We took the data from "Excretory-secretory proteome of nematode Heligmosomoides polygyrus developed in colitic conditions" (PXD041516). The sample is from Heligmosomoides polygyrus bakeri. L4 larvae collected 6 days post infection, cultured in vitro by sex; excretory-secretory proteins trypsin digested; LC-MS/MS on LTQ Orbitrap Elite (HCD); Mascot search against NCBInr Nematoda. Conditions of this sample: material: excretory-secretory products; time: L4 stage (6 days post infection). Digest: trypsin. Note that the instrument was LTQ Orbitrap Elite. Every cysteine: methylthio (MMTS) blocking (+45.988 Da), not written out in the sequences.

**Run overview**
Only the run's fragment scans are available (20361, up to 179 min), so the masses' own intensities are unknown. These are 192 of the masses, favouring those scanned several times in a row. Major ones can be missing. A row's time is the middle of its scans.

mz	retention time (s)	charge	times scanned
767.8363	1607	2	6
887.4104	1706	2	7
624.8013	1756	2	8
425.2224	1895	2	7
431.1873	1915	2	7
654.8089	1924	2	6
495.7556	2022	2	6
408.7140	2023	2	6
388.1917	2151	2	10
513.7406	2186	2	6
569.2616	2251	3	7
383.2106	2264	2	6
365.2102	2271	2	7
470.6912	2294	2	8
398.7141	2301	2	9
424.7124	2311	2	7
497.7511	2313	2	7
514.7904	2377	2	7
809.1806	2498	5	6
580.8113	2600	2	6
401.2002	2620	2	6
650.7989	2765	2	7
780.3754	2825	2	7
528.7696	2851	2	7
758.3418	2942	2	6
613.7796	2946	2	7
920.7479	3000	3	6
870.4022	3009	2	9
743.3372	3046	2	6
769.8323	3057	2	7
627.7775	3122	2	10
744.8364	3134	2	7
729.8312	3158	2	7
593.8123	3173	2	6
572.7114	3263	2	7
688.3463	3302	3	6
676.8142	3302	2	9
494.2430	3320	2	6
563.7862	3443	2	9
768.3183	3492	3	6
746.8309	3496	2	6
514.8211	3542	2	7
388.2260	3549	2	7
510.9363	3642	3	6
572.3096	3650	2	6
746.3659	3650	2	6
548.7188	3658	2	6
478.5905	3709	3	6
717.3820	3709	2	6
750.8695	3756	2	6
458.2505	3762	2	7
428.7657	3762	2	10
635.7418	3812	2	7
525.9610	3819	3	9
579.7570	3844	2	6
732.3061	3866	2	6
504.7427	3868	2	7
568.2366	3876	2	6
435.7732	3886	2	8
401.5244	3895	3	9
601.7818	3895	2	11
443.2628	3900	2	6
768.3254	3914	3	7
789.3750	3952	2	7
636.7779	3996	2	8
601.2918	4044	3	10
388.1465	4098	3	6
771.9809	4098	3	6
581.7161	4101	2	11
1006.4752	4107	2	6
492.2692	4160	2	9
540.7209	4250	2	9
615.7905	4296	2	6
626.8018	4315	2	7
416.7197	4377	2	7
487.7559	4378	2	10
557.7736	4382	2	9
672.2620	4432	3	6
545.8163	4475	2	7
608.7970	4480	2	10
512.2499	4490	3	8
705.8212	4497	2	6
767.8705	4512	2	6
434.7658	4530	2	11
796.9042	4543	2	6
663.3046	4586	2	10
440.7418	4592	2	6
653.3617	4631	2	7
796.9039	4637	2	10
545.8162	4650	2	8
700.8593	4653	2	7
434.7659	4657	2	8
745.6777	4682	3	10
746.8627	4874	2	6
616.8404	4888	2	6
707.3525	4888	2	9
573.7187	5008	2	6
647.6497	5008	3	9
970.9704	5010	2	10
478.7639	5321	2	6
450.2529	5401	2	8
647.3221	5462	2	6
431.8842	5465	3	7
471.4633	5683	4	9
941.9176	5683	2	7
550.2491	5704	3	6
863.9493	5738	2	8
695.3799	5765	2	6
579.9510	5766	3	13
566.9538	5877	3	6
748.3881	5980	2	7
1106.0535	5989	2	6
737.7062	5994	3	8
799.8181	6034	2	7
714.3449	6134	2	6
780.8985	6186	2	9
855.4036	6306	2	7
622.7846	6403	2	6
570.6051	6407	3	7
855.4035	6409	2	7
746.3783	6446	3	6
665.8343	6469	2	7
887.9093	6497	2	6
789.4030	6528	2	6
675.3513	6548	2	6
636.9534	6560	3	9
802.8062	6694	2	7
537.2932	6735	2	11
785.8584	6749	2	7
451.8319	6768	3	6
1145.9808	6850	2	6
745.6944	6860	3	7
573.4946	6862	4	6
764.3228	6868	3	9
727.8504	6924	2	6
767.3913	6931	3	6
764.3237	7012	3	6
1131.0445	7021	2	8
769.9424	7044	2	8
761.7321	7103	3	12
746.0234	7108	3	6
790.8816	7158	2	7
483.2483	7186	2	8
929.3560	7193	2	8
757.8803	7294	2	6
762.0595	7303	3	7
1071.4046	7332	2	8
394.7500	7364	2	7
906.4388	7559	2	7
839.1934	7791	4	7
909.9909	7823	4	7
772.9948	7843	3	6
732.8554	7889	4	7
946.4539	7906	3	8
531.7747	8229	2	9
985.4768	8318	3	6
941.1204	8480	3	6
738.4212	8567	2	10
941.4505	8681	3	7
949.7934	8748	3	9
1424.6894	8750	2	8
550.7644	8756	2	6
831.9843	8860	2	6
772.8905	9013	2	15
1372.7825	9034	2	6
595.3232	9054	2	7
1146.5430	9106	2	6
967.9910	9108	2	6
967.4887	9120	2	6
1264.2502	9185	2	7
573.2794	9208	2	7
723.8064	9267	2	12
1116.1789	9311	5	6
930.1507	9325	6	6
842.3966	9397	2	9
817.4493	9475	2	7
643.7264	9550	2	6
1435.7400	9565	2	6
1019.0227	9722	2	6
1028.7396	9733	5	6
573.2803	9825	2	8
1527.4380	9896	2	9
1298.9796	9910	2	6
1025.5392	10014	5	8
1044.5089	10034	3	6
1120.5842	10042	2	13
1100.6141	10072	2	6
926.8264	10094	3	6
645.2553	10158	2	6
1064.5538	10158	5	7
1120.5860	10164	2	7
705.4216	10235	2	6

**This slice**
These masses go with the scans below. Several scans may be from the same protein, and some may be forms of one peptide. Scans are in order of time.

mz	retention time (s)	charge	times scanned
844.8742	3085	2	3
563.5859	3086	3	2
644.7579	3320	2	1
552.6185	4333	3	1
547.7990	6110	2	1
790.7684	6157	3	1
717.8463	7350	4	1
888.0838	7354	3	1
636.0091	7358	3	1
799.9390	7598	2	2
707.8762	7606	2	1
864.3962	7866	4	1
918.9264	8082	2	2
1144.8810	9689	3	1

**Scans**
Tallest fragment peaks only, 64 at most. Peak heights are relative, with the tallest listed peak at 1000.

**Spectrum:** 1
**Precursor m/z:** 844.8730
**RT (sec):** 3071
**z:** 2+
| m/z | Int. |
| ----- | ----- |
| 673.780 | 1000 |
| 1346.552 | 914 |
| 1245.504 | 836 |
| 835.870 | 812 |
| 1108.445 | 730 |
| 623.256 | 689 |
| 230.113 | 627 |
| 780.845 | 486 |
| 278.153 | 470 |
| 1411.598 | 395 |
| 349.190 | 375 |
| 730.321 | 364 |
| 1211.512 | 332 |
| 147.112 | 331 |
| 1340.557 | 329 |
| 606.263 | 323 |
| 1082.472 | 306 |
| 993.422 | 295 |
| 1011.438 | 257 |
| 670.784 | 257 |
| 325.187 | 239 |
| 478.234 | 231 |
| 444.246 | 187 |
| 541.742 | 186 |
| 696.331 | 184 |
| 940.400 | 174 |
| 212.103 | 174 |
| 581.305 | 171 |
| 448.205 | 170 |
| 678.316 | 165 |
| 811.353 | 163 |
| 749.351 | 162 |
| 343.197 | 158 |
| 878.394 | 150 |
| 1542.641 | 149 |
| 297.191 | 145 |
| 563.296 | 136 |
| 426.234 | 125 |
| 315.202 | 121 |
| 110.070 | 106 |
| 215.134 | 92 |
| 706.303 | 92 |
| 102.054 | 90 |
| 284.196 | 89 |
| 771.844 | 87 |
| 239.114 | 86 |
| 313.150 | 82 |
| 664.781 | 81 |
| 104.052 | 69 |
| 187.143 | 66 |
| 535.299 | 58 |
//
Candidates:
  GATITHDDEAAEEAMK [secure]
Protein: Venom allergen/ancylostoma secreted protein-like 7 isoform 1 (G4XWX4)
Explained peaks:
| m/z | ion |
|---|---|
| 147.11 | y1 +K |
| 278.15 | y2 +M |
| 349.19 | y3 +A |
| 478.23 | y4 +E |
| 678.32 | y6 +AE |
| 749.35 | y7 +A |
| 878.39 | y8 +E |
| 993.42 | y9 +D |
| 1108.45 | y10 +D |
| 1245.50 | y11 +H |
| 623.26 | y11 2+ |
| 1346.55 | y12 +T |
| 673.78 | y12 2+ |
| 730.32 | y13 2+ +I |
| 780.85 | y14 2+ +T |
| 230.11 | b3 +GAT |
| 343.20 | b4 +I |
| 444.25 | b5 +T |
| 581.31 | b6 +H |
| 696.33 | b7 +D |
| 811.35 | b8 +D |
| 940.40 | b9 +E |
| 1011.44 | b10 +A |
| 1082.47 | b11 +A |
| 541.74 | b11 2+ |
| 1211.51 | b12 +E |
| 606.26 | b12 2+ |
| 1340.56 | b13 +E |
| 670.78 | b13 2+ |
| 1411.60 | b14 +A |
| 706.30 | b14 2+ |
| 1542.64 | b15 +M |
| 664.78 | y12-H2O 2+ |
| 771.84 | y14-H2O 2+ |
| 212.10 | b3-H2O |
| 325.19 | b4-H2O |
| 426.23 | b5-H2O |
| 563.30 | b6-H2O |
| 315.20 | a4 |
| 835.87 | parent-H2O 2+ |
| 239.11 | internal TH |
| 102.05 | Imm-E |
| 104.05 | Imm-M |
| 110.07 | Imm-H |

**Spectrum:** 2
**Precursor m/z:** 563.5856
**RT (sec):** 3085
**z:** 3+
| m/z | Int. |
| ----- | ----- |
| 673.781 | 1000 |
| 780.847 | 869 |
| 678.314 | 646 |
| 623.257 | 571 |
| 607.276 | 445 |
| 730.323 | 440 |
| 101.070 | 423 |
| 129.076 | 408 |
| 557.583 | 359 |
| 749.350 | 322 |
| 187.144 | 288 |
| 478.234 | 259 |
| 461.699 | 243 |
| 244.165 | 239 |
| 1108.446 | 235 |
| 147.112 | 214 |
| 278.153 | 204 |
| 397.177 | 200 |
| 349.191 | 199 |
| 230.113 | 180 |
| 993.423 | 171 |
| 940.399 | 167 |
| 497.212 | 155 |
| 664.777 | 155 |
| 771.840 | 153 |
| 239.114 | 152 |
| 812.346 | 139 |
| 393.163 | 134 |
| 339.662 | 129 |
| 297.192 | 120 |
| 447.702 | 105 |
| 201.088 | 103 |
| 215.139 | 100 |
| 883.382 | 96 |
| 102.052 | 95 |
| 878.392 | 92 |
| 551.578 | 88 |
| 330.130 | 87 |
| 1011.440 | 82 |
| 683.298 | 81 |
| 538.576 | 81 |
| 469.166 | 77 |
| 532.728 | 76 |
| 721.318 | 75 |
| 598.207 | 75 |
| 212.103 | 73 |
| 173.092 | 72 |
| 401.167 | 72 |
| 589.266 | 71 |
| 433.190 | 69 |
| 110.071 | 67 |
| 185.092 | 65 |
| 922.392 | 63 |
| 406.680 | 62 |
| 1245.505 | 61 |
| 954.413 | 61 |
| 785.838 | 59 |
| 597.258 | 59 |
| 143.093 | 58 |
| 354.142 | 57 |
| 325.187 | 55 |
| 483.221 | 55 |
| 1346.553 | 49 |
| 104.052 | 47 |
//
The same neutral mass as scan 1, at another charge and at about the same time. Recurring here: scan 1's y9, y10, y11, y11 2+, y12, y12 2+, y13 2+ and y14 2+.
Candidates:
  GATITHDDEAAEEAMK [secure]
Protein: Venom allergen/ancylostoma secreted protein-like 7 isoform 1 (G4XWX4)
Explained peaks:
| m/z | ion |
|---|---|
| 147.11 | y1 +K |
| 278.15 | y2 +M |
| 349.19 | y3 +A |
| 478.23 | y4 +E |
| 607.28 | y5 +E |
| 678.31 | y6 +A |
| 339.66 | y6 2+ |
| 749.35 | y7 +A |
| 878.39 | y8 +E |
| 993.42 | y9 +D |
| 497.21 | y9 2+ |
| 1108.45 | y10 +D |
| 1245.51 | y11 +H |
| 623.26 | y11 2+ |
| 1346.55 | y12 +T |
| 673.78 | y12 2+ |
| 730.32 | y13 2+ +I |
| 780.85 | y14 2+ +T |
| 230.11 | b3 +GAT |
| 940.40 | b9 |
| 1011.44 | b10 +A |
| 589.27 | y5-H2O |
| 664.78 | y12-H2O 2+ |
| 721.32 | y13-H2O 2+ |
| 771.84 | y14-H2O 2+ |
| 212.10 | b3-H2O |
| 325.19 | b4-H2O |
| 397.18 | b8-H2O 2+ |
| 922.39 | b9-H2O |
| 461.70 | b9-H2O 2+ |
| 597.26 | b12-H2O 2+ |
| 101.07 | a2 |
| 557.58 | parent-H2O 3+ |
| 173.09 | internal AT |
| 187.14 | internal TI-CO |
| 201.09 | internal EA |
| 215.14 | internal TI |
| 239.11 | internal TH |
| 330.13 | internal AEE |
| 354.14 | internal THD |
| 401.17 | internal EAAE |
| 469.17 | internal THDD |
| 104.05 | Imm-M |
| 110.07 | Imm-H |

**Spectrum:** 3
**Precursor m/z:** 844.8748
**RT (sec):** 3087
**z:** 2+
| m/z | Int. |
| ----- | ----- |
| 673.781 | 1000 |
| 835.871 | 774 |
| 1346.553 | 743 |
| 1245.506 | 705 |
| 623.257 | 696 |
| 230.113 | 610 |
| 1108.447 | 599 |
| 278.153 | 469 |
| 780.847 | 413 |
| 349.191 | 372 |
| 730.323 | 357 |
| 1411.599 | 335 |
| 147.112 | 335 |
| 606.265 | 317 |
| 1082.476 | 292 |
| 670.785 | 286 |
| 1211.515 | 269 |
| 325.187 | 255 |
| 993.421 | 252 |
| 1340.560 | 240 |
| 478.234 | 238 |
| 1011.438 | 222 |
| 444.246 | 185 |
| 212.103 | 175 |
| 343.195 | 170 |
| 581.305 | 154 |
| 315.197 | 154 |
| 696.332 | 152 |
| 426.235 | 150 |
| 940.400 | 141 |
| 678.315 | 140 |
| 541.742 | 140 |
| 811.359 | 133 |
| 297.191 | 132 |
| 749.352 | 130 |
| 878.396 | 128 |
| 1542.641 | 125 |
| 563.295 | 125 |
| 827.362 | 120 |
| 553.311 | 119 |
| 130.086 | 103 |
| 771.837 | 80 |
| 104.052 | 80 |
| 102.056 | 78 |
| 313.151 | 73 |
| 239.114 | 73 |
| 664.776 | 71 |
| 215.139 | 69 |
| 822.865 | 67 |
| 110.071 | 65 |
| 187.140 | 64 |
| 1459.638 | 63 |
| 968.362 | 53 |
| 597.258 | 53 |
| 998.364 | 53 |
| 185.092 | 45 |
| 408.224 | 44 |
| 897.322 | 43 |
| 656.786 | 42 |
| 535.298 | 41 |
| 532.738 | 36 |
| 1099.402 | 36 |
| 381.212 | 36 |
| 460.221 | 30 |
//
Same neutral mass as scan 2, in a different charge state and at about the same time. Recurring here: scan 2's y9, y10, y11, y11 2+, y12, y12 2+, y13 2+ and y14 2+.
Candidates:
  GATITHDDEAAEEAMK [secure]
Protein: Venom allergen/ancylostoma secreted protein-like 7 isoform 1 (G4XWX4)
Explained peaks:
| m/z | ion |
|---|---|
| 147.11 | y1 +K |
| 278.15 | y2 +M |
| 349.19 | y3 +A |
| 478.23 | y4 +E |
| 678.32 | y6 +AE |
| 749.35 | y7 +A |
| 878.40 | y8 +E |
| 993.42 | y9 +D |
| 1108.45 | y10 +D |
| 1245.51 | y11 +H |
| 623.26 | y11 2+ |
| 1346.55 | y12 +T |
| 673.78 | y12 2+ |
| 1459.64 | y13 +I |
| 730.32 | y13 2+ |
| 780.85 | y14 2+ +T |
| 230.11 | b3 +GAT |
| 343.20 | b4 +I |
| 444.25 | b5 +T |
| 581.31 | b6 +H |
| 696.33 | b7 +D |
| 811.36 | b8 +D |
| 940.40 | b9 +E |
| 1011.44 | b10 +A |
| 1082.48 | b11 +A |
| 541.74 | b11 2+ |
| 1211.52 | b12 +E |
| 606.27 | b12 2+ |
| 1340.56 | b13 +E |
| 670.79 | b13 2+ |
| 1411.60 | b14 +A |
| 1542.64 | b15 +M |
| 130.09 | y1-NH3 |
| 460.22 | y4-H2O |
| 664.78 | y12-H2O 2+ |
| 212.10 | b3-H2O |
| 325.19 | b4-H2O |
| 426.24 | b5-H2O |
| 563.30 | b6-H2O |
| 532.74 | b11-H2O 2+ |
| 597.26 | b12-H2O 2+ |
| 553.31 | a6 |
| 835.87 | parent-H2O 2+ |
| 215.14 | internal TI |
| 239.11 | internal TH |
| 102.06 | Imm-E |
| 104.05 | Imm-M |
| 110.07 | Imm-H |

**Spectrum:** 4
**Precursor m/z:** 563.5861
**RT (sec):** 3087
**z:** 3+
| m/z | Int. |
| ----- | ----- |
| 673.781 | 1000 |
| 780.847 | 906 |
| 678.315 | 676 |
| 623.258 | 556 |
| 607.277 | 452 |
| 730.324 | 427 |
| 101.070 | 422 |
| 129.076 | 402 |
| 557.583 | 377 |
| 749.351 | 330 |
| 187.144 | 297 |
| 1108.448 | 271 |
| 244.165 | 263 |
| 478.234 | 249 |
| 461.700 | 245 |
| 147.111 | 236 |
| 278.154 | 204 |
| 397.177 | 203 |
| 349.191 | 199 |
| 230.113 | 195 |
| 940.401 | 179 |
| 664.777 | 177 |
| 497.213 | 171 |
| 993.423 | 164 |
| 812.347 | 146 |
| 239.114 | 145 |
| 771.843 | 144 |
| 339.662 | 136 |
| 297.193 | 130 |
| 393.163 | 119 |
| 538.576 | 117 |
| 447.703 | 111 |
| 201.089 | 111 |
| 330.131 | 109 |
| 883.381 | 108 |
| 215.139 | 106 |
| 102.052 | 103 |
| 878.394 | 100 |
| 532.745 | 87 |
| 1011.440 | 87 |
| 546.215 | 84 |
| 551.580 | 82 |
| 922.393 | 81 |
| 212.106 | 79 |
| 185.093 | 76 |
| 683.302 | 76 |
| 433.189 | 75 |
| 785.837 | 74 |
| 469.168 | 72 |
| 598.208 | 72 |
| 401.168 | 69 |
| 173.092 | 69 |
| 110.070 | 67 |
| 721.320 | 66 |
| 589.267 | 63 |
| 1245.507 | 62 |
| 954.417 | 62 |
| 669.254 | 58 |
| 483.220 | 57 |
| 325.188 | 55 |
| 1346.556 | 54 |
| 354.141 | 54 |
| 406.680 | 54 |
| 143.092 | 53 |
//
The same neutral mass as scan 3, in a different charge state and at about the same time. The peaks in common include scan 3's y9, y10, y11, y11 2+, y12, y12 2+, y13 2+ and y14 2+.
Candidates:
  GATITHDDEAAEEAMK [secure]
Protein: Venom allergen/ancylostoma secreted protein-like 7 isoform 1 (G4XWX4)
Explained peaks:
| m/z | ion |
|---|---|
| 147.11 | y1 +K |
| 278.15 | y2 +M |
| 349.19 | y3 +A |
| 478.23 | y4 +E |
| 607.28 | y5 +E |
| 678.32 | y6 +A |
| 339.66 | y6 2+ |
| 749.35 | y7 +A |
| 878.39 | y8 +E |
| 993.42 | y9 +D |
| 497.21 | y9 2+ |
| 1108.45 | y10 +D |
| 1245.51 | y11 +H |
| 623.26 | y11 2+ |
| 1346.56 | y12 +T |
| 673.78 | y12 2+ |
| 730.32 | y13 2+ +I |
| 780.85 | y14 2+ +T |
| 230.11 | b3 +GAT |
| 940.40 | b9 |
| 1011.44 | b10 +A |
| 589.27 | y5-H2O |
| 546.22 | y10-NH3 2+ |
| 664.78 | y12-H2O 2+ |
| 721.32 | y13-H2O 2+ |
| 771.84 | y14-H2O 2+ |
| 212.11 | b3-H2O |
| 325.19 | b4-H2O |
| 397.18 | b8-H2O 2+ |
| 922.39 | b9-H2O |
| 461.70 | b9-H2O 2+ |
| 101.07 | a2 |
| 557.58 | parent-H2O 3+ |
| 173.09 | internal AT |
| 187.14 | internal TI-CO |
| 201.09 | internal EA |
| 215.14 | internal TI |
| 239.11 | internal TH |
| 330.13 | internal AEE |
| 354.14 | internal THD |
| 401.17 | internal EAAE |
| 469.17 | internal THDD |
| 110.07 | Imm-H |

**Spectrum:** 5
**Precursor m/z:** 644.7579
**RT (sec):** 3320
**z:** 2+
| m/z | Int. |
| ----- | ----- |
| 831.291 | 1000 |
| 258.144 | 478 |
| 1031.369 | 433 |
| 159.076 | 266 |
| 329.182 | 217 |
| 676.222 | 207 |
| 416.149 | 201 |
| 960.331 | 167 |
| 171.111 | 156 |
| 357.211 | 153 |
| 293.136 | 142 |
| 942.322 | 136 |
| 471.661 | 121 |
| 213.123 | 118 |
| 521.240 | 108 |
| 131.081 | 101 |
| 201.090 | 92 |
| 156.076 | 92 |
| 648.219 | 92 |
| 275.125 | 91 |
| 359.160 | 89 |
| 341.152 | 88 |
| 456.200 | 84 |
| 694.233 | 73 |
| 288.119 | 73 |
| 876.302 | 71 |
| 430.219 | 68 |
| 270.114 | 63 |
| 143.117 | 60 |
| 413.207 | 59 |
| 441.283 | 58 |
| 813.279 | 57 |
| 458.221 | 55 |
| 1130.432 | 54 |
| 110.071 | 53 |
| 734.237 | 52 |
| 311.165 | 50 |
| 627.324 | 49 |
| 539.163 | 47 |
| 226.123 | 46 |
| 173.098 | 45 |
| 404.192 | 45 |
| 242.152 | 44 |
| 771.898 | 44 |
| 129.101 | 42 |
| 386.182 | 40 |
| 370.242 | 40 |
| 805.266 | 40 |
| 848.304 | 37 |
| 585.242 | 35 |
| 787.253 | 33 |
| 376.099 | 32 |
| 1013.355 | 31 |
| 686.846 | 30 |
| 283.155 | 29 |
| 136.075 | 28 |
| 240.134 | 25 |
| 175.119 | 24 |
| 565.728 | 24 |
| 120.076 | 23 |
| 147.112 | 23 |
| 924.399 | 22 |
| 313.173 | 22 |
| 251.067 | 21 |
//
Candidates:
  SAVAEPCEYHH [secure]
Protein: LLGL domain-containing protein (HPBE_LOCUS19016, A0A183GAH0)
Explained peaks:
| m/z | ion |
|---|---|
| 156.08 | y1 +H |
| 293.14 | y2 +H |
| 456.20 | y3 +Y |
| 585.24 | y4 +E |
| 734.24 | y5 +C |
| 831.29 | y6 +P |
| 416.15 | y6 2+ |
| 960.33 | y7 +E |
| 1031.37 | y8 +A |
| 1130.43 | y9 +V |
| 565.73 | y9 2+ |
| 159.08 | b2 +SA |
| 258.14 | b3 +V |
| 329.18 | b4 +A |
| 458.22 | b5 +E |
| 275.13 | y2-H2O |
| 813.28 | y6-H2O |
| 942.32 | y7-H2O |
| 471.66 | y7-H2O 2+ |
| 1013.36 | y8-H2O |
| 240.13 | b3-H2O |
| 131.08 | a2 |
| 143.12 | internal AV-CO |
| 171.11 | internal AV |
| 376.10 | internal EPC |
| 539.16 | internal PCEY |
| 676.22 | internal PCEYH |
| 110.07 | Imm-H |
| 136.08 | Imm-Y |

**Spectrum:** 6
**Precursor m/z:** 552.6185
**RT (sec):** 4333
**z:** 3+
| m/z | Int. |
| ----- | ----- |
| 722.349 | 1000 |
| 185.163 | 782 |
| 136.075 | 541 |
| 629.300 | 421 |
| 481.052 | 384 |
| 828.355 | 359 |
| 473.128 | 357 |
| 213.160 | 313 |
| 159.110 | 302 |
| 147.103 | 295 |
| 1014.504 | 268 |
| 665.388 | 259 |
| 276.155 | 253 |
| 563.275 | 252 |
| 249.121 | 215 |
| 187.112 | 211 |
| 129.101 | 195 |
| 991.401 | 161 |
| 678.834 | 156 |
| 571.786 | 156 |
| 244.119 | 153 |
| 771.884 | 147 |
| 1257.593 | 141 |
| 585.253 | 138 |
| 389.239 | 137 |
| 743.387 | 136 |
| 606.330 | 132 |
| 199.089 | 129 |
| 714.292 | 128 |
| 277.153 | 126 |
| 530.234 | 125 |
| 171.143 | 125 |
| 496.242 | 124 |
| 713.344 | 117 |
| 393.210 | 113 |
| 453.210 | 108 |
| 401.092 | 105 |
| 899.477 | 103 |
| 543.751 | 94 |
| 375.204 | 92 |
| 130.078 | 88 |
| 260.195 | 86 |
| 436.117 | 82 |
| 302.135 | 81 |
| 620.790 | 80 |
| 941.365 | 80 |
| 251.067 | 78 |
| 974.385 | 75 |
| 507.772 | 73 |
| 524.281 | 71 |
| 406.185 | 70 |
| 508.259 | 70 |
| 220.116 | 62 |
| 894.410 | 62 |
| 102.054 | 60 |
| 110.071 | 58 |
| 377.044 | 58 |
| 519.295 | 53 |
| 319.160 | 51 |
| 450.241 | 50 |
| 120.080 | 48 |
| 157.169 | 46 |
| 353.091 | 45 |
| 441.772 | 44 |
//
Candidates:
  IVSVDQN[+0.9840]GVHSMQLK [secure]
Protein: LLGL domain-containing protein (HPBE_LOCUS19016, A0A183GAH0)
Explained peaks:
| m/z | ion |
|---|---|
| 260.20 | y2 +LK |
| 519.30 | y4 +MQ |
| 606.33 | y5 +S |
| 743.39 | y6 +H |
| 899.48 | y8 +GV |
| 450.24 | y8 2+ |
| 1014.50 | y9 +N[+0.9840] |
| 571.79 | y10 2+ +Q |
| 1257.59 | y11 +D |
| 629.30 | y11 2+ |
| 678.83 | y12 2+ +V |
| 722.35 | y13 2+ +S |
| 771.88 | y14 2+ +V |
| 213.16 | b2 +IV |
| 129.10 | y1-H2O |
| 563.28 | y10-NH3 2+ |
| 620.79 | y11-NH3 2+ |
| 713.34 | y13-H2O 2+ |
| 185.16 | a2 |
| 302.14 | internal SVD |
| 110.07 | Imm-H |

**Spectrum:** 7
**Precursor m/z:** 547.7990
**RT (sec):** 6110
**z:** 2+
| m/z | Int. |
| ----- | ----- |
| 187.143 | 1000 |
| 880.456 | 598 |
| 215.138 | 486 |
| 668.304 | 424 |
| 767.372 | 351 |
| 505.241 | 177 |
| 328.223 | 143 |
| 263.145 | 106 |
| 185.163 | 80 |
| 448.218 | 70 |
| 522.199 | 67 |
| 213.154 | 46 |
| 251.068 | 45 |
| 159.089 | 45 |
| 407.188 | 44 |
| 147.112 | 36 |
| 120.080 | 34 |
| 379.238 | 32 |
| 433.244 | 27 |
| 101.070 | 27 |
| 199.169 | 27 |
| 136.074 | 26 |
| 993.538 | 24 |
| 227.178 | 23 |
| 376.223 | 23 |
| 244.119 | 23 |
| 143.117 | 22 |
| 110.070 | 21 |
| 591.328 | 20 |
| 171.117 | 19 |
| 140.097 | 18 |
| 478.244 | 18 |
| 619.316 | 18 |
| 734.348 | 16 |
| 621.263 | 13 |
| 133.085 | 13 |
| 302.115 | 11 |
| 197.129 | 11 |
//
Candidates:
  TLLVYGWDK [secure]
Protein: Sushi domain-containing protein (HPBE_LOCUS24198, A0A183GNC9)
Explained peaks:
| m/z | ion |
|---|---|
| 147.11 | y1 +K |
| 448.22 | y3 +WD |
| 505.24 | y4 +G |
| 668.30 | y5 +Y |
| 767.37 | y6 +V |
| 880.46 | y7 +L |
| 993.54 | y8 +L |
| 215.14 | b2 +TL |
| 328.22 | b3 +L |
| 244.12 | y4-H2O 2+ |
| 197.13 | b2-H2O |
| 187.14 | a2 |
| 302.12 | internal WD |
| 376.22 | internal LVY |
| 433.24 | internal LVYG |
| 522.20 | internal YGWD |
| 136.07 | Imm-Y |
| 159.09 | Imm-W |

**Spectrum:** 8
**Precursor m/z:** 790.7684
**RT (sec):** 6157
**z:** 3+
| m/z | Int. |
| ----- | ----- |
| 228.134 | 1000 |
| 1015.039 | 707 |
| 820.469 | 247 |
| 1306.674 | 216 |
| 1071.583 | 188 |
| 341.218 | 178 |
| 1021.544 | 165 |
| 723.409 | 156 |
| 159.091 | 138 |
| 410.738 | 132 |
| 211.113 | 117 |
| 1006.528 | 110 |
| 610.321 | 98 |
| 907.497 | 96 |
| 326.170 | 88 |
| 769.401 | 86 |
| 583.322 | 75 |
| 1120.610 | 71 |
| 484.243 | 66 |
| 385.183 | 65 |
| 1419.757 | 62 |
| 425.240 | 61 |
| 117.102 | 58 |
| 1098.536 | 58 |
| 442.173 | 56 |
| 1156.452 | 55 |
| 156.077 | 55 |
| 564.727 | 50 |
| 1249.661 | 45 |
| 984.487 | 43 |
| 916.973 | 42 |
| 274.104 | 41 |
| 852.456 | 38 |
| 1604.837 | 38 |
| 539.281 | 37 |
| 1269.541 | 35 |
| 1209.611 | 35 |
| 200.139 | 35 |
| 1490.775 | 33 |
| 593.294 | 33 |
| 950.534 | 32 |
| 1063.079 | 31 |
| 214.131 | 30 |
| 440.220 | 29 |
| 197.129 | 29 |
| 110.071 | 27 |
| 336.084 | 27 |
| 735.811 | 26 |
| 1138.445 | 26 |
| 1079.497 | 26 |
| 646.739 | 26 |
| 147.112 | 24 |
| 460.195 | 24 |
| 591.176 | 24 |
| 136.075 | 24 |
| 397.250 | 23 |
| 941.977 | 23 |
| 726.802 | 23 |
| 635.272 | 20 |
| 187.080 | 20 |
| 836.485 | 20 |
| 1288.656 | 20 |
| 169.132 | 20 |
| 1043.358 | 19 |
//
Candidates:
  VQIPVEVNAIGEVNSPPAASHLK with an M+1 precursor [secure]
Protein: PITH domain-containing protein (HPBE_LOCUS13181, A0A183FXB4)
Explained peaks:
| m/z | ion |
|---|---|
| 147.11 | y1 +K |
| 397.25 | y3 +HL |
| 723.41 | y7 |
| 820.47 | y8 +P |
| 410.74 | y8 2+ |
| 907.50 | y9 +S |
| 1021.54 | y10 +N |
| 1120.61 | y11 +V |
| 1306.67 | y13 +GE |
| 1419.76 | y14 +I |
| 1604.84 | y16 +NA |
| 852.46 | y17 2+ +V |
| 916.97 | y18 2+ +E |
| 1015.04 | y20 2+ +PV |
| 1071.58 | y21 2+ +I |
| 228.13 | b2 +VQ |
| 341.22 | b3 +I |
| 950.53 | b9 |
| 1249.66 | b12 +IGE |
| 1288.66 | y13-H2O |
| 1006.53 | y20-NH3 2+ |
| 1063.08 | y21-NH3 2+ |
| 200.14 | a2 |
| 169.13 | internal PV-CO |
| 197.13 | internal PV |
| 326.17 | internal PVE |
| 425.24 | internal PVEV |
| 539.28 | internal PVEVN |
| 610.32 | internal PVEVNA |
| 110.07 | Imm-H |

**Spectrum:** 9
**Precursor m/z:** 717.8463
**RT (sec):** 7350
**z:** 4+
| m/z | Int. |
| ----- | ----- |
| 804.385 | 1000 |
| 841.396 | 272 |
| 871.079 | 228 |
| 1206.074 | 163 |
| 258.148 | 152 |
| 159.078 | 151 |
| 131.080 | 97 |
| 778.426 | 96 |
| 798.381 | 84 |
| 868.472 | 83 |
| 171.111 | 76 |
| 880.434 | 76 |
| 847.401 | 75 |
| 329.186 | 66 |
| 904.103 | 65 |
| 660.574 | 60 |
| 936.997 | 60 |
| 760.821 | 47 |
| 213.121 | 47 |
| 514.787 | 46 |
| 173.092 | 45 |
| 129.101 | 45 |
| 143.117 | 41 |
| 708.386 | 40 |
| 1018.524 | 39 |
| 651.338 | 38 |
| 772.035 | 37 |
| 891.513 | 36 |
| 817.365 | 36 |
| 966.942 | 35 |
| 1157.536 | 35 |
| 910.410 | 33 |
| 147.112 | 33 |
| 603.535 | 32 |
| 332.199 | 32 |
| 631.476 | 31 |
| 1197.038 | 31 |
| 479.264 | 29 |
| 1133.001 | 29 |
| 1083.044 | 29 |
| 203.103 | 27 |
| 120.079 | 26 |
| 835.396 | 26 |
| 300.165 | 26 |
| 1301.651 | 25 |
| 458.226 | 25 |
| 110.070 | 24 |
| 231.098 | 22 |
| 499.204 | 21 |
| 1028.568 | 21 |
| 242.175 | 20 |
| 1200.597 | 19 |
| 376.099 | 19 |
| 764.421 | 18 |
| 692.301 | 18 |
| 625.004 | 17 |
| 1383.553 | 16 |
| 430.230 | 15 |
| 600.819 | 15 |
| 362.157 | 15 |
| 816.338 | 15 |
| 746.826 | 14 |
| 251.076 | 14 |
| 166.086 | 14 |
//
Against scan 5, the neutral mass is about 1579.85 Da heavier. Recurring here: scan 5's b2, b3, b4 and b5. Shifted by that mass, divided by the ion's charge: scan 5's y6 2+ to 1206.07 (y20 2+ here).
Candidates:
  SAVAEPCEYHHALLTGDHIWLFGQK [secure]
Protein: LLGL domain-containing protein (HPBE_LOCUS19016, A0A183GAH0)
Explained peaks:
| m/z | ion |
|---|---|
| 147.11 | y1 +K |
| 479.26 | y4 +FGQ |
| 778.43 | y6 +WL |
| 891.51 | y7 +I |
| 1028.57 | y8 +H |
| 514.79 | y8 2+ |
| 1200.60 | y10 +GD |
| 600.82 | y10 2+ |
| 1301.65 | y11 +T |
| 651.34 | y11 2+ |
| 764.42 | y13 2+ +LL |
| 868.47 | y15 2+ +HA |
| 937.00 | y16 2+ +H |
| 625.00 | y16 3+ |
| 1018.52 | y17 2+ +Y |
| 1083.04 | y18 2+ +E |
| 1157.54 | y19 2+ +C |
| 772.04 | y19 3+ |
| 1206.07 | y20 2+ +P |
| 804.39 | y20 3+ |
| 847.40 | y21 3+ +E |
| 871.08 | y22 3+ +A |
| 904.10 | y23 3+ +V |
| 159.08 | b2 +SA |
| 258.15 | b3 +V |
| 329.19 | b4 +A |
| 458.23 | b5 +E |
| 129.10 | y1-H2O |
| 131.08 | a2 |
| 430.23 | a5 |
| 143.12 | internal AV-CO |
| 171.11 | internal AV |
| 376.10 | internal EPC |
| 110.07 | Imm-H |
| 120.08 | Imm-F |

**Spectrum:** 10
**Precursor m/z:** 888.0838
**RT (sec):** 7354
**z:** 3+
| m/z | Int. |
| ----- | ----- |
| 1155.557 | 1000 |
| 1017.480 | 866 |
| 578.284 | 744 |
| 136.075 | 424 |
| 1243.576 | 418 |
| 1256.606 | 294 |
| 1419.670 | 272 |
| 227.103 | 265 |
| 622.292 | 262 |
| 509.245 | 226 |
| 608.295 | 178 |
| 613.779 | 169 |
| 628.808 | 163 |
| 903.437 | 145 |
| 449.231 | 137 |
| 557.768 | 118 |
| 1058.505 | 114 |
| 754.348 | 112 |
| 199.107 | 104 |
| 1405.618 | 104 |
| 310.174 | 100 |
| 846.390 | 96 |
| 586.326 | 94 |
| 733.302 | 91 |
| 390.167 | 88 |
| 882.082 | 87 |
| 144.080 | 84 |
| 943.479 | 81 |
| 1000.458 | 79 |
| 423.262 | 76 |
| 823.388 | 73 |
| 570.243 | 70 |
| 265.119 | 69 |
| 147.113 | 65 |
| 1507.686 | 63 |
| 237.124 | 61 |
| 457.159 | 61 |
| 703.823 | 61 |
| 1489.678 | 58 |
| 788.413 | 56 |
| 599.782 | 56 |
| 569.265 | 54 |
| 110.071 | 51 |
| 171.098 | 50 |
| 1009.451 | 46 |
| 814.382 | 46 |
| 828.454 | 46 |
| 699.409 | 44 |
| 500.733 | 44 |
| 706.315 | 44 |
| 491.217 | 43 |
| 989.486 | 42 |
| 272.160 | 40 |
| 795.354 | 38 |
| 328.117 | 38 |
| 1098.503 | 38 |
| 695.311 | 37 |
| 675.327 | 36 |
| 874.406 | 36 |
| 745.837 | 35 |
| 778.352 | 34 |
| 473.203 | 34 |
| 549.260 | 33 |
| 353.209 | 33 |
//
Candidates:
  ERPTGILCTFGGQTALNCAVDLYK [uncertain]
Protein: CAD protein (HPBE_LOCUS9092, A0A3P7ZM41), if the peptide is right
Explained peaks:
| m/z | ion |
|---|---|
| 147.11 | y1 +K |
| 310.17 | y2 +Y |
| 423.26 | y3 +L |
| 1155.56 | y10 |
| 578.28 | y10 2+ |
| 1256.61 | y11 +T |
| 628.81 | y11 2+ |
| 823.39 | y15 2+ |
| 1017.48 | b9 |
| 509.25 | b9 2+ |
| 703.82 | b13 2+ |
| 1507.69 | b14 +T |
| 754.35 | b14 2+ |
| 903.44 | b17 2+ +ALN |
| 569.27 | y10-H2O 2+ |
| 814.38 | y15-H2O 2+ |
| 1000.46 | b9-NH3 |
| 500.73 | b9-NH3 2+ |
| 695.31 | b13-NH3 2+ |
| 1489.68 | b14-H2O |
| 745.84 | b14-NH3 2+ |
| 989.49 | a9 |
| 882.08 | parent-H2O 3+ |
| 199.11 | internal PT |
| 272.16 | internal TGI |
| 136.08 | Imm-Y |

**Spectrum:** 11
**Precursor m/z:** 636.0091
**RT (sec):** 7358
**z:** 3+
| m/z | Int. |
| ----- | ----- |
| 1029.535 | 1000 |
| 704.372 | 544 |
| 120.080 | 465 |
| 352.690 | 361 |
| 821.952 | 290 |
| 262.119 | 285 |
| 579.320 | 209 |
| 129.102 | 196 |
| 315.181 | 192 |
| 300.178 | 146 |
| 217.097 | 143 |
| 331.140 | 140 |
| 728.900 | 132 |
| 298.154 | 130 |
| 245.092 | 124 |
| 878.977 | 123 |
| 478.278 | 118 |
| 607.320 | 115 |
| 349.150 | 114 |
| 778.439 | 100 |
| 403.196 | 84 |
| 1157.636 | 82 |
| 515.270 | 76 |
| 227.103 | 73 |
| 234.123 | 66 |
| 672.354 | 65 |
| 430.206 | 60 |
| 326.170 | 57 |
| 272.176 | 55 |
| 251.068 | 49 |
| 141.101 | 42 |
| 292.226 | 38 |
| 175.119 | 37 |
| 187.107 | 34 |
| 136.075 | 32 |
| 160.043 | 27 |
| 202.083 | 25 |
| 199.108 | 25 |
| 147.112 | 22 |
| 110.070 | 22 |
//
Candidates:
  FNSVLWKPEVPEGVFR with an M+2 precursor [secure]
Protein: ASMase_C domain-containing protein (HPBE_LOCUS25117, A0A183GQZ8)
Explained peaks:
| m/z | ion |
|---|---|
| 175.12 | y1 +R |
| 478.28 | y4 +GVF |
| 607.32 | y5 +E |
| 704.37 | y6 +P |
| 352.69 | y6 2+ |
| 1029.54 | y9 +PEV |
| 515.27 | y9 2+ |
| 1157.64 | y10 +K |
| 579.32 | y10 2+ |
| 672.35 | y11 2+ +W |
| 728.90 | y12 2+ +L |
| 778.44 | y13 2+ +V |
| 821.95 | y14 2+ +S |
| 878.98 | y15 2+ +N |
| 262.12 | b2 +FN |
| 349.15 | b3 +S |
| 245.09 | b2-NH3 |
| 331.14 | b3-H2O |
| 430.21 | b4-H2O |
| 234.12 | a2 |
| 187.11 | internal SV |
| 199.11 | internal PE-CO |
| 202.08 | internal NS |
| 227.10 | internal PE |
| 315.18 | internal WK |
| 326.17 | internal PEV |
| 120.08 | Imm-F |

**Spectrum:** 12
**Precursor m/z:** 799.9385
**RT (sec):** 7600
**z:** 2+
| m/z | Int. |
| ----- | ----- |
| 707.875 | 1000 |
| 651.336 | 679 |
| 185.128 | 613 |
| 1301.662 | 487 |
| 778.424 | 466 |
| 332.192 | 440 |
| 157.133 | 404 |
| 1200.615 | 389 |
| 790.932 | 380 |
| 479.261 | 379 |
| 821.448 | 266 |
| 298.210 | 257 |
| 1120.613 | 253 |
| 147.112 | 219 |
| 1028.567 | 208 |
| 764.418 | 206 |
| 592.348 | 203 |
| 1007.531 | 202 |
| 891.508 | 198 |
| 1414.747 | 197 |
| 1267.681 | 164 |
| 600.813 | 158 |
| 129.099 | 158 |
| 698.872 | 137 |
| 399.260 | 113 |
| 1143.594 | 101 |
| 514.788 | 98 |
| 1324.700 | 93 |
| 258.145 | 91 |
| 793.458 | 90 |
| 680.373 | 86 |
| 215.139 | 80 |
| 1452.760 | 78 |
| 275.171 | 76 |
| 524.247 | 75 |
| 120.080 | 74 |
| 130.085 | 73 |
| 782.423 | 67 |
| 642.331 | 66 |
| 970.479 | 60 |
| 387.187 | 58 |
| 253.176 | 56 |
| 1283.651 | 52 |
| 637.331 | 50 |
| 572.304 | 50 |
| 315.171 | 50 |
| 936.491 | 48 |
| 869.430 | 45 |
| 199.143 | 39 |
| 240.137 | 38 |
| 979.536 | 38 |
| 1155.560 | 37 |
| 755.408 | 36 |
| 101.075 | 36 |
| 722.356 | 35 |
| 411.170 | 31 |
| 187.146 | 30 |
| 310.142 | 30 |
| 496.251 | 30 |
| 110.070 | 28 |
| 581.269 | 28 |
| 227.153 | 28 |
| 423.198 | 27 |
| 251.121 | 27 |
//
Compared with scan 9, the neutral mass is about 1269.49 Da lighter. Shared peaks include that scan's y7, y8, y8 2+, y10, y10 2+, y11, y11 2+ and y13 2+.
Candidates:
  ALLTGDHIWLFGQK [secure]
Protein: LLGL domain-containing protein (HPBE_LOCUS19016, A0A183GAH0)
Explained peaks:
| m/z | ion |
|---|---|
| 147.11 | y1 +K |
| 275.17 | y2 +Q |
| 332.19 | y3 +G |
| 479.26 | y4 +F |
| 592.35 | y5 +L |
| 778.42 | y6 +W |
| 891.51 | y7 +I |
| 1028.57 | y8 +H |
| 514.79 | y8 2+ |
| 1143.59 | y9 +D |
| 572.30 | y9 2+ |
| 1200.62 | y10 +G |
| 600.81 | y10 2+ |
| 1301.66 | y11 +T |
| 651.34 | y11 2+ |
| 1414.75 | y12 +L |
| 707.88 | y12 2+ |
| 764.42 | y13 2+ +L |
| 185.13 | b2 +AL |
| 298.21 | b3 +L |
| 399.26 | b4 +T |
| 821.45 | b8 |
| 1007.53 | b9 +W |
| 1120.61 | b10 +L |
| 1267.68 | b11 +F |
| 1324.70 | b12 +G |
| 1452.76 | b13 +Q |
| 130.09 | y1-NH3 |
| 258.15 | y2-NH3 |
| 1283.65 | y11-H2O |
| 642.33 | y11-H2O 2+ |
| 698.87 | y12-H2O 2+ |
| 755.41 | y13-H2O 2+ |
| 157.13 | a2 |
| 793.46 | a8 |
| 979.54 | a9 |
| 790.93 | parent-H2O 2+ |
| 187.15 | internal LT-CO |
| 215.14 | internal LT |
| 387.19 | internal LTGD |
| 423.20 | internal GDHI |
| 110.07 | Imm-H |
| 120.08 | Imm-F |

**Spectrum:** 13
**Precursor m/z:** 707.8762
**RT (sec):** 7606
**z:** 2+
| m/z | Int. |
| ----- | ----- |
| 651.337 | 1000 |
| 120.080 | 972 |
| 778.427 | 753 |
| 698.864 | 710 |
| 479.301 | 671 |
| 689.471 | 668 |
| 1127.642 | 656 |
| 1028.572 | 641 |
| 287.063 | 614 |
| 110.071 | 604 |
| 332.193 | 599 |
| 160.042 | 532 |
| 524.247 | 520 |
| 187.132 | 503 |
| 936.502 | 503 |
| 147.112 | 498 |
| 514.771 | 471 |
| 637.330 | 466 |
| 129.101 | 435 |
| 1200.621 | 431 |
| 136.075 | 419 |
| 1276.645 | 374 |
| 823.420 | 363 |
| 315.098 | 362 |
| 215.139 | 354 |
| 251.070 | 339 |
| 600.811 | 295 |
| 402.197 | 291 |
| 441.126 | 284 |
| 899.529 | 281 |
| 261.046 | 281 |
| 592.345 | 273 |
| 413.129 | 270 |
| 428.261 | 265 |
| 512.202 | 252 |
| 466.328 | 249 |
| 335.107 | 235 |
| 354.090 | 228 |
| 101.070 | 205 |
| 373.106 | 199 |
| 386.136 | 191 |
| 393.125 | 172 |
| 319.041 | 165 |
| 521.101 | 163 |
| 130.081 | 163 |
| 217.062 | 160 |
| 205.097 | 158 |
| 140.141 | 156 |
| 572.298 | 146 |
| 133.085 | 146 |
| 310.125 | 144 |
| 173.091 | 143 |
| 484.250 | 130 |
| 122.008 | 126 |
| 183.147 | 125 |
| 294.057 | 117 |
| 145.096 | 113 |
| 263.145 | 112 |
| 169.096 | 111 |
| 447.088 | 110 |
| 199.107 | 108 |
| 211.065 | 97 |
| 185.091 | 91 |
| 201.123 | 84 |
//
Against scan 12, the neutral mass is about 184.12 Da lighter. The peaks in common include scan 12's y3, y5, y6, y8, y9 2+, y10, y10 2+ and y11 2+. Shifted by that mass: scan 12's b4 to 215.14 (b2 here), b8 to 637.33 (b6 here), b9 to 823.42 (b7 here), b10 to 936.50 (b8 here).
Candidates:
  LTGDHIWLFGQK [secure]
Protein: LLGL domain-containing protein (HPBE_LOCUS19016, A0A183GAH0)
Explained peaks:
| m/z | ion |
|---|---|
| 147.11 | y1 +K |
| 332.19 | y3 +GQ |
| 592.35 | y5 +LF |
| 778.43 | y6 +W |
| 1028.57 | y8 +HI |
| 572.30 | y9 2+ +D |
| 1200.62 | y10 +G |
| 600.81 | y10 2+ |
| 651.34 | y11 2+ +T |
| 215.14 | b2 +LT |
| 524.25 | b5 +GDH |
| 637.33 | b6 +I |
| 823.42 | b7 +W |
| 936.50 | b8 +L |
| 129.10 | y1-H2O |
| 698.86 | parent-H2O 2+ |
| 205.10 | internal FG |
| 101.07 | Imm-Q |
| 110.07 | Imm-H |
| 120.08 | Imm-F |

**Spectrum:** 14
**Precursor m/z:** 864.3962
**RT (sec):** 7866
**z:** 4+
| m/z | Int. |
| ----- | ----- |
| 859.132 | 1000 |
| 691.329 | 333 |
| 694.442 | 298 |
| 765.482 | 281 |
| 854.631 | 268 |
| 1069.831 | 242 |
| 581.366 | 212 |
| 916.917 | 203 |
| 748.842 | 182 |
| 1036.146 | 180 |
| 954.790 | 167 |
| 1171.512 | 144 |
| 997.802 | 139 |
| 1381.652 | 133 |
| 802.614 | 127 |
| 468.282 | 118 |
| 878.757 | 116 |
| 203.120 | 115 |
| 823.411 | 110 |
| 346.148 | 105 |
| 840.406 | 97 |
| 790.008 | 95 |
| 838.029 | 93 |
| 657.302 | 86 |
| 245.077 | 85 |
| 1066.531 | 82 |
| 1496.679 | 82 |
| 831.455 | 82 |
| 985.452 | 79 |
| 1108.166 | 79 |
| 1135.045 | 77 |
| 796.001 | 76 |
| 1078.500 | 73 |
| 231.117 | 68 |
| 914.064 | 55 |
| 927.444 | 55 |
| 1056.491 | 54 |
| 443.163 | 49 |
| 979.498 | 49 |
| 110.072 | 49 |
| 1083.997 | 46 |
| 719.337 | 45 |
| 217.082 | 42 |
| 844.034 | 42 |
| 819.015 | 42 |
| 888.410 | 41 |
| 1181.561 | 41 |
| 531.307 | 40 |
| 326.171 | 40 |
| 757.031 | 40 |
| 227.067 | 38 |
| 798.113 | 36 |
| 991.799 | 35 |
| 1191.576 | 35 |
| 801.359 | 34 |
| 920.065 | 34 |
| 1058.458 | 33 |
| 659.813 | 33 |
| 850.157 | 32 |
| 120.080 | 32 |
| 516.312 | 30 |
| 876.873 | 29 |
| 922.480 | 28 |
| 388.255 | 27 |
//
Candidates:
  EDTDEDIDHIISVHGWGVDHDSGVEYWIGR with an M+3 precursor [secure]
Protein: cathepsin X (HPBE_LOCUS6195, A0A183FHF3)
Explained peaks:
| m/z | ion |
|---|---|
| 531.31 | y4 |
| 823.41 | y6 +EY |
| 922.48 | y7 +V |
| 979.50 | y8 +G |
| 1066.53 | y9 +S |
| 1181.56 | y10 +D |
| 659.81 | y11 2+ +H |
| 888.41 | y15 2+ |
| 916.92 | y16 2+ +G |
| 985.45 | y17 2+ +H |
| 657.30 | y17 3+ |
| 1078.50 | y19 2+ +SV |
| 719.34 | y19 3+ |
| 1135.05 | y20 2+ +I |
| 757.03 | y20 3+ |
| 1191.58 | y21 2+ +I |
| 840.41 | y22 3+ +H |
| 878.76 | y23 3+ +D |
| 954.79 | y25 3+ +DI |
| 997.80 | y26 3+ +E |
| 1036.15 | y27 3+ +D |
| 1069.83 | y28 3+ +T |
| 1108.17 | y29 3+ +D |
| 245.08 | b2 +ED |
| 844.03 | b23 3+ |
| 920.07 | b25 3+ +VE |
| 227.07 | b2-H2O |
| 801.36 | b14-H2O 2+ |
| 1058.46 | b19-H2O 2+ |
| 217.08 | a2 |
| 859.13 | parent-H2O 4+ |
| 110.07 | Imm-H |

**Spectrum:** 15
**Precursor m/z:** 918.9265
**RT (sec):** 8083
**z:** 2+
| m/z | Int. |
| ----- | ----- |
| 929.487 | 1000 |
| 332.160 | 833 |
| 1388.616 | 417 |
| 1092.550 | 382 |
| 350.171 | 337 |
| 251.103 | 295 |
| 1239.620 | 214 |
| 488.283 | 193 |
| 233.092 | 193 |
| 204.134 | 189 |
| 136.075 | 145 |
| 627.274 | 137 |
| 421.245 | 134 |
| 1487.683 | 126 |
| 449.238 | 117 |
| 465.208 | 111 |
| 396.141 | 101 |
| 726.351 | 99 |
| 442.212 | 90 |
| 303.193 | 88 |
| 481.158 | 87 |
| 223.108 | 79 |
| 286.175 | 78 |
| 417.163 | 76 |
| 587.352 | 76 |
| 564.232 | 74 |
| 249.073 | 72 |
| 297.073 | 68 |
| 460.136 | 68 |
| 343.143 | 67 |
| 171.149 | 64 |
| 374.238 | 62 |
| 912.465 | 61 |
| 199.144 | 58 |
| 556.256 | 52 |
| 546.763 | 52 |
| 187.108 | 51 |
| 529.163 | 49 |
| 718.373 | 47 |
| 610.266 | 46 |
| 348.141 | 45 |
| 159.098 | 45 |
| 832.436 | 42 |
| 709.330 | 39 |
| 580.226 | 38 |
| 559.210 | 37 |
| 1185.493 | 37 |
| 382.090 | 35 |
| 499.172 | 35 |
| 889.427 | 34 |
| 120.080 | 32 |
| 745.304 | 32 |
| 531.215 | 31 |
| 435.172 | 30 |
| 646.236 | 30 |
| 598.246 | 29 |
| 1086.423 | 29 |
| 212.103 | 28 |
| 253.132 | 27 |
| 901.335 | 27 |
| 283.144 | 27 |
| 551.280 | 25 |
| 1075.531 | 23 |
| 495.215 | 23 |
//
Candidates:
  YSVVCFYPNMVNAVGK [secure]
Protein: Venom allergen/ancylostoma secreted protein-like 7 isoform 1 (G4XWX4)
Explained peaks:
| m/z | ion |
|---|---|
| 204.13 | y2 +GK |
| 374.24 | y4 +AV |
| 488.28 | y5 +N |
| 587.35 | y6 +V |
| 832.44 | y8 +NM |
| 929.49 | y9 +P |
| 1092.55 | y10 +Y |
| 1239.62 | y11 +F |
| 1388.62 | y12 +C |
| 1487.68 | y13 +V |
| 251.10 | b2 +YS |
| 350.17 | b3 +V |
| 449.24 | b4 +V |
| 745.30 | b6 +CF |
| 187.11 | y2-NH3 |
| 286.18 | y3-NH3 |
| 912.47 | y9-NH3 |
| 1075.53 | y10-NH3 |
| 233.09 | b2-H2O |
| 332.16 | b3-H2O |
| 580.23 | b5-H2O |
| 223.11 | a2 |
| 421.25 | a4 |
| 171.15 | internal VV-CO |
| 199.14 | internal VV |
| 212.10 | internal PN |
| 249.07 | internal VC |
| 297.07 | internal CF |
| 343.14 | internal PNM |
| 348.14 | internal VVC |
| 396.14 | internal VCF |
| 435.17 | internal SVVC |
| 442.21 | internal PNMV |
| 460.14 | internal CFY |
| 556.26 | internal PNMVN |
| 120.08 | Imm-F |
| 136.08 | Imm-Y |

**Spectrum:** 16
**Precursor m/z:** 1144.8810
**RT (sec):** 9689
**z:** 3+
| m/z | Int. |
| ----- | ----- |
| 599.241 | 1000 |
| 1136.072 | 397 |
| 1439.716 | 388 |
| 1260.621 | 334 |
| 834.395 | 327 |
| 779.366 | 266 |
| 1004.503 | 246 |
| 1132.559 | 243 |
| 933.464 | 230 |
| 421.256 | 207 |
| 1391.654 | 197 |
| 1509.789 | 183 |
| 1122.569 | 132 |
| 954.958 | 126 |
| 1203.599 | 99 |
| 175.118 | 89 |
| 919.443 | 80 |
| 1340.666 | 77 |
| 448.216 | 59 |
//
Candidates:
  LSGDSMAITHVLDVPDDAAMMGAQAVSAVETGDR with an M+2 precursor [probable]
Protein: LLGL domain-containing protein (HPBE_LOCUS19016, A0A183GAH0)
Explained peaks:
| m/z | ion |
|---|---|
| 175.12 | y1 +R |
| 448.22 | y4 +TGD |
| 834.40 | y8 |
| 933.46 | y9 +V |
| 1004.50 | y10 +A |
| 1132.56 | y11 +Q |
| 1203.60 | y12 +A |
| 1260.62 | y13 +G |
| 1391.65 | y14 +M |
| 1340.67 | b13 |
| 1439.72 | b14 +V |
| 919.44 | b18 2+ |
| 954.96 | b19 2+ +A |

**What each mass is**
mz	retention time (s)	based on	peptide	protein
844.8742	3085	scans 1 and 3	GATITHDDEAAEEAMK	Venom allergen/ancylostoma secreted protein-like 7 isoform 1 (G4XWX4)
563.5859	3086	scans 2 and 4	GATITHDDEAAEEAMK	Venom allergen/ancylostoma secreted protein-like 7 isoform 1 (G4XWX4)
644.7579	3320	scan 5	SAVAEPCEYHH	LLGL domain-containing protein (A0A183GAH0)
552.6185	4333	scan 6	IVSVDQN[+0.9840]GVHSMQLK	LLGL domain-containing protein (A0A183GAH0)
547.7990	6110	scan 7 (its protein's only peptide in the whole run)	TLLVYGWDK	Sushi domain-containing protein (A0A183GNC9) (rests on one peptide)
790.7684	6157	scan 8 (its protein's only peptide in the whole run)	VQIPVEVNAIGEVNSPPAASHLK with an M+1 precursor	PITH domain-containing protein (A0A183FXB4) (rests on one peptide)
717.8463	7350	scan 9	SAVAEPCEYHHALLTGDHIWLFGQK	LLGL domain-containing protein (A0A183GAH0)
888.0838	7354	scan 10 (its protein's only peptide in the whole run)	ERPTGILCTFGGQTALNCAVDLYK (uncertain)	CAD protein (A0A3P7ZM41), if the peptide is right (rests on one peptide)
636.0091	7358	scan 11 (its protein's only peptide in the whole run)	FNSVLWKPEVPEGVFR with an M+2 precursor	ASMase_C domain-containing protein (A0A183GQZ8) (rests on one peptide)
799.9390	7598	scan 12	ALLTGDHIWLFGQK	LLGL domain-containing protein (A0A183GAH0)
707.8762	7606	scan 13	LTGDHIWLFGQK	LLGL domain-containing protein (A0A183GAH0)
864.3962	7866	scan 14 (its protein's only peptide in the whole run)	EDTDEDIDHIISVHGWGVDHDSGVEYWIGR with an M+3 precursor	cathepsin X (A0A183FHF3) (rests on one peptide)
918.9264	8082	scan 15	YSVVCFYPNMVNAVGK	Venom allergen/ancylostoma secreted protein-like 7 isoform 1 (G4XWX4)
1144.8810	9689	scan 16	LSGDSMAITHVLDVPDDAAMMGAQAVSAVETGDR with an M+2 precursor	LLGL domain-containing protein (A0A183GAH0)

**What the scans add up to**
- Scans 1, 2, 3, 4 and 15: 2 peptides of Venom allergen/ancylostoma secreted protein-like 7 isoform 1 (G4XWX4). These scans cover residues 115-130 and 181-196 of its 235 residues.
- Scans 5, 6, 9, 12, 13 and 16: 6 peptides of LLGL domain-containing protein (HPBE_LOCUS19016, A0A183GAH0). These scans cover residues 12-36, 166-199 and 309-323 of its 325 residues.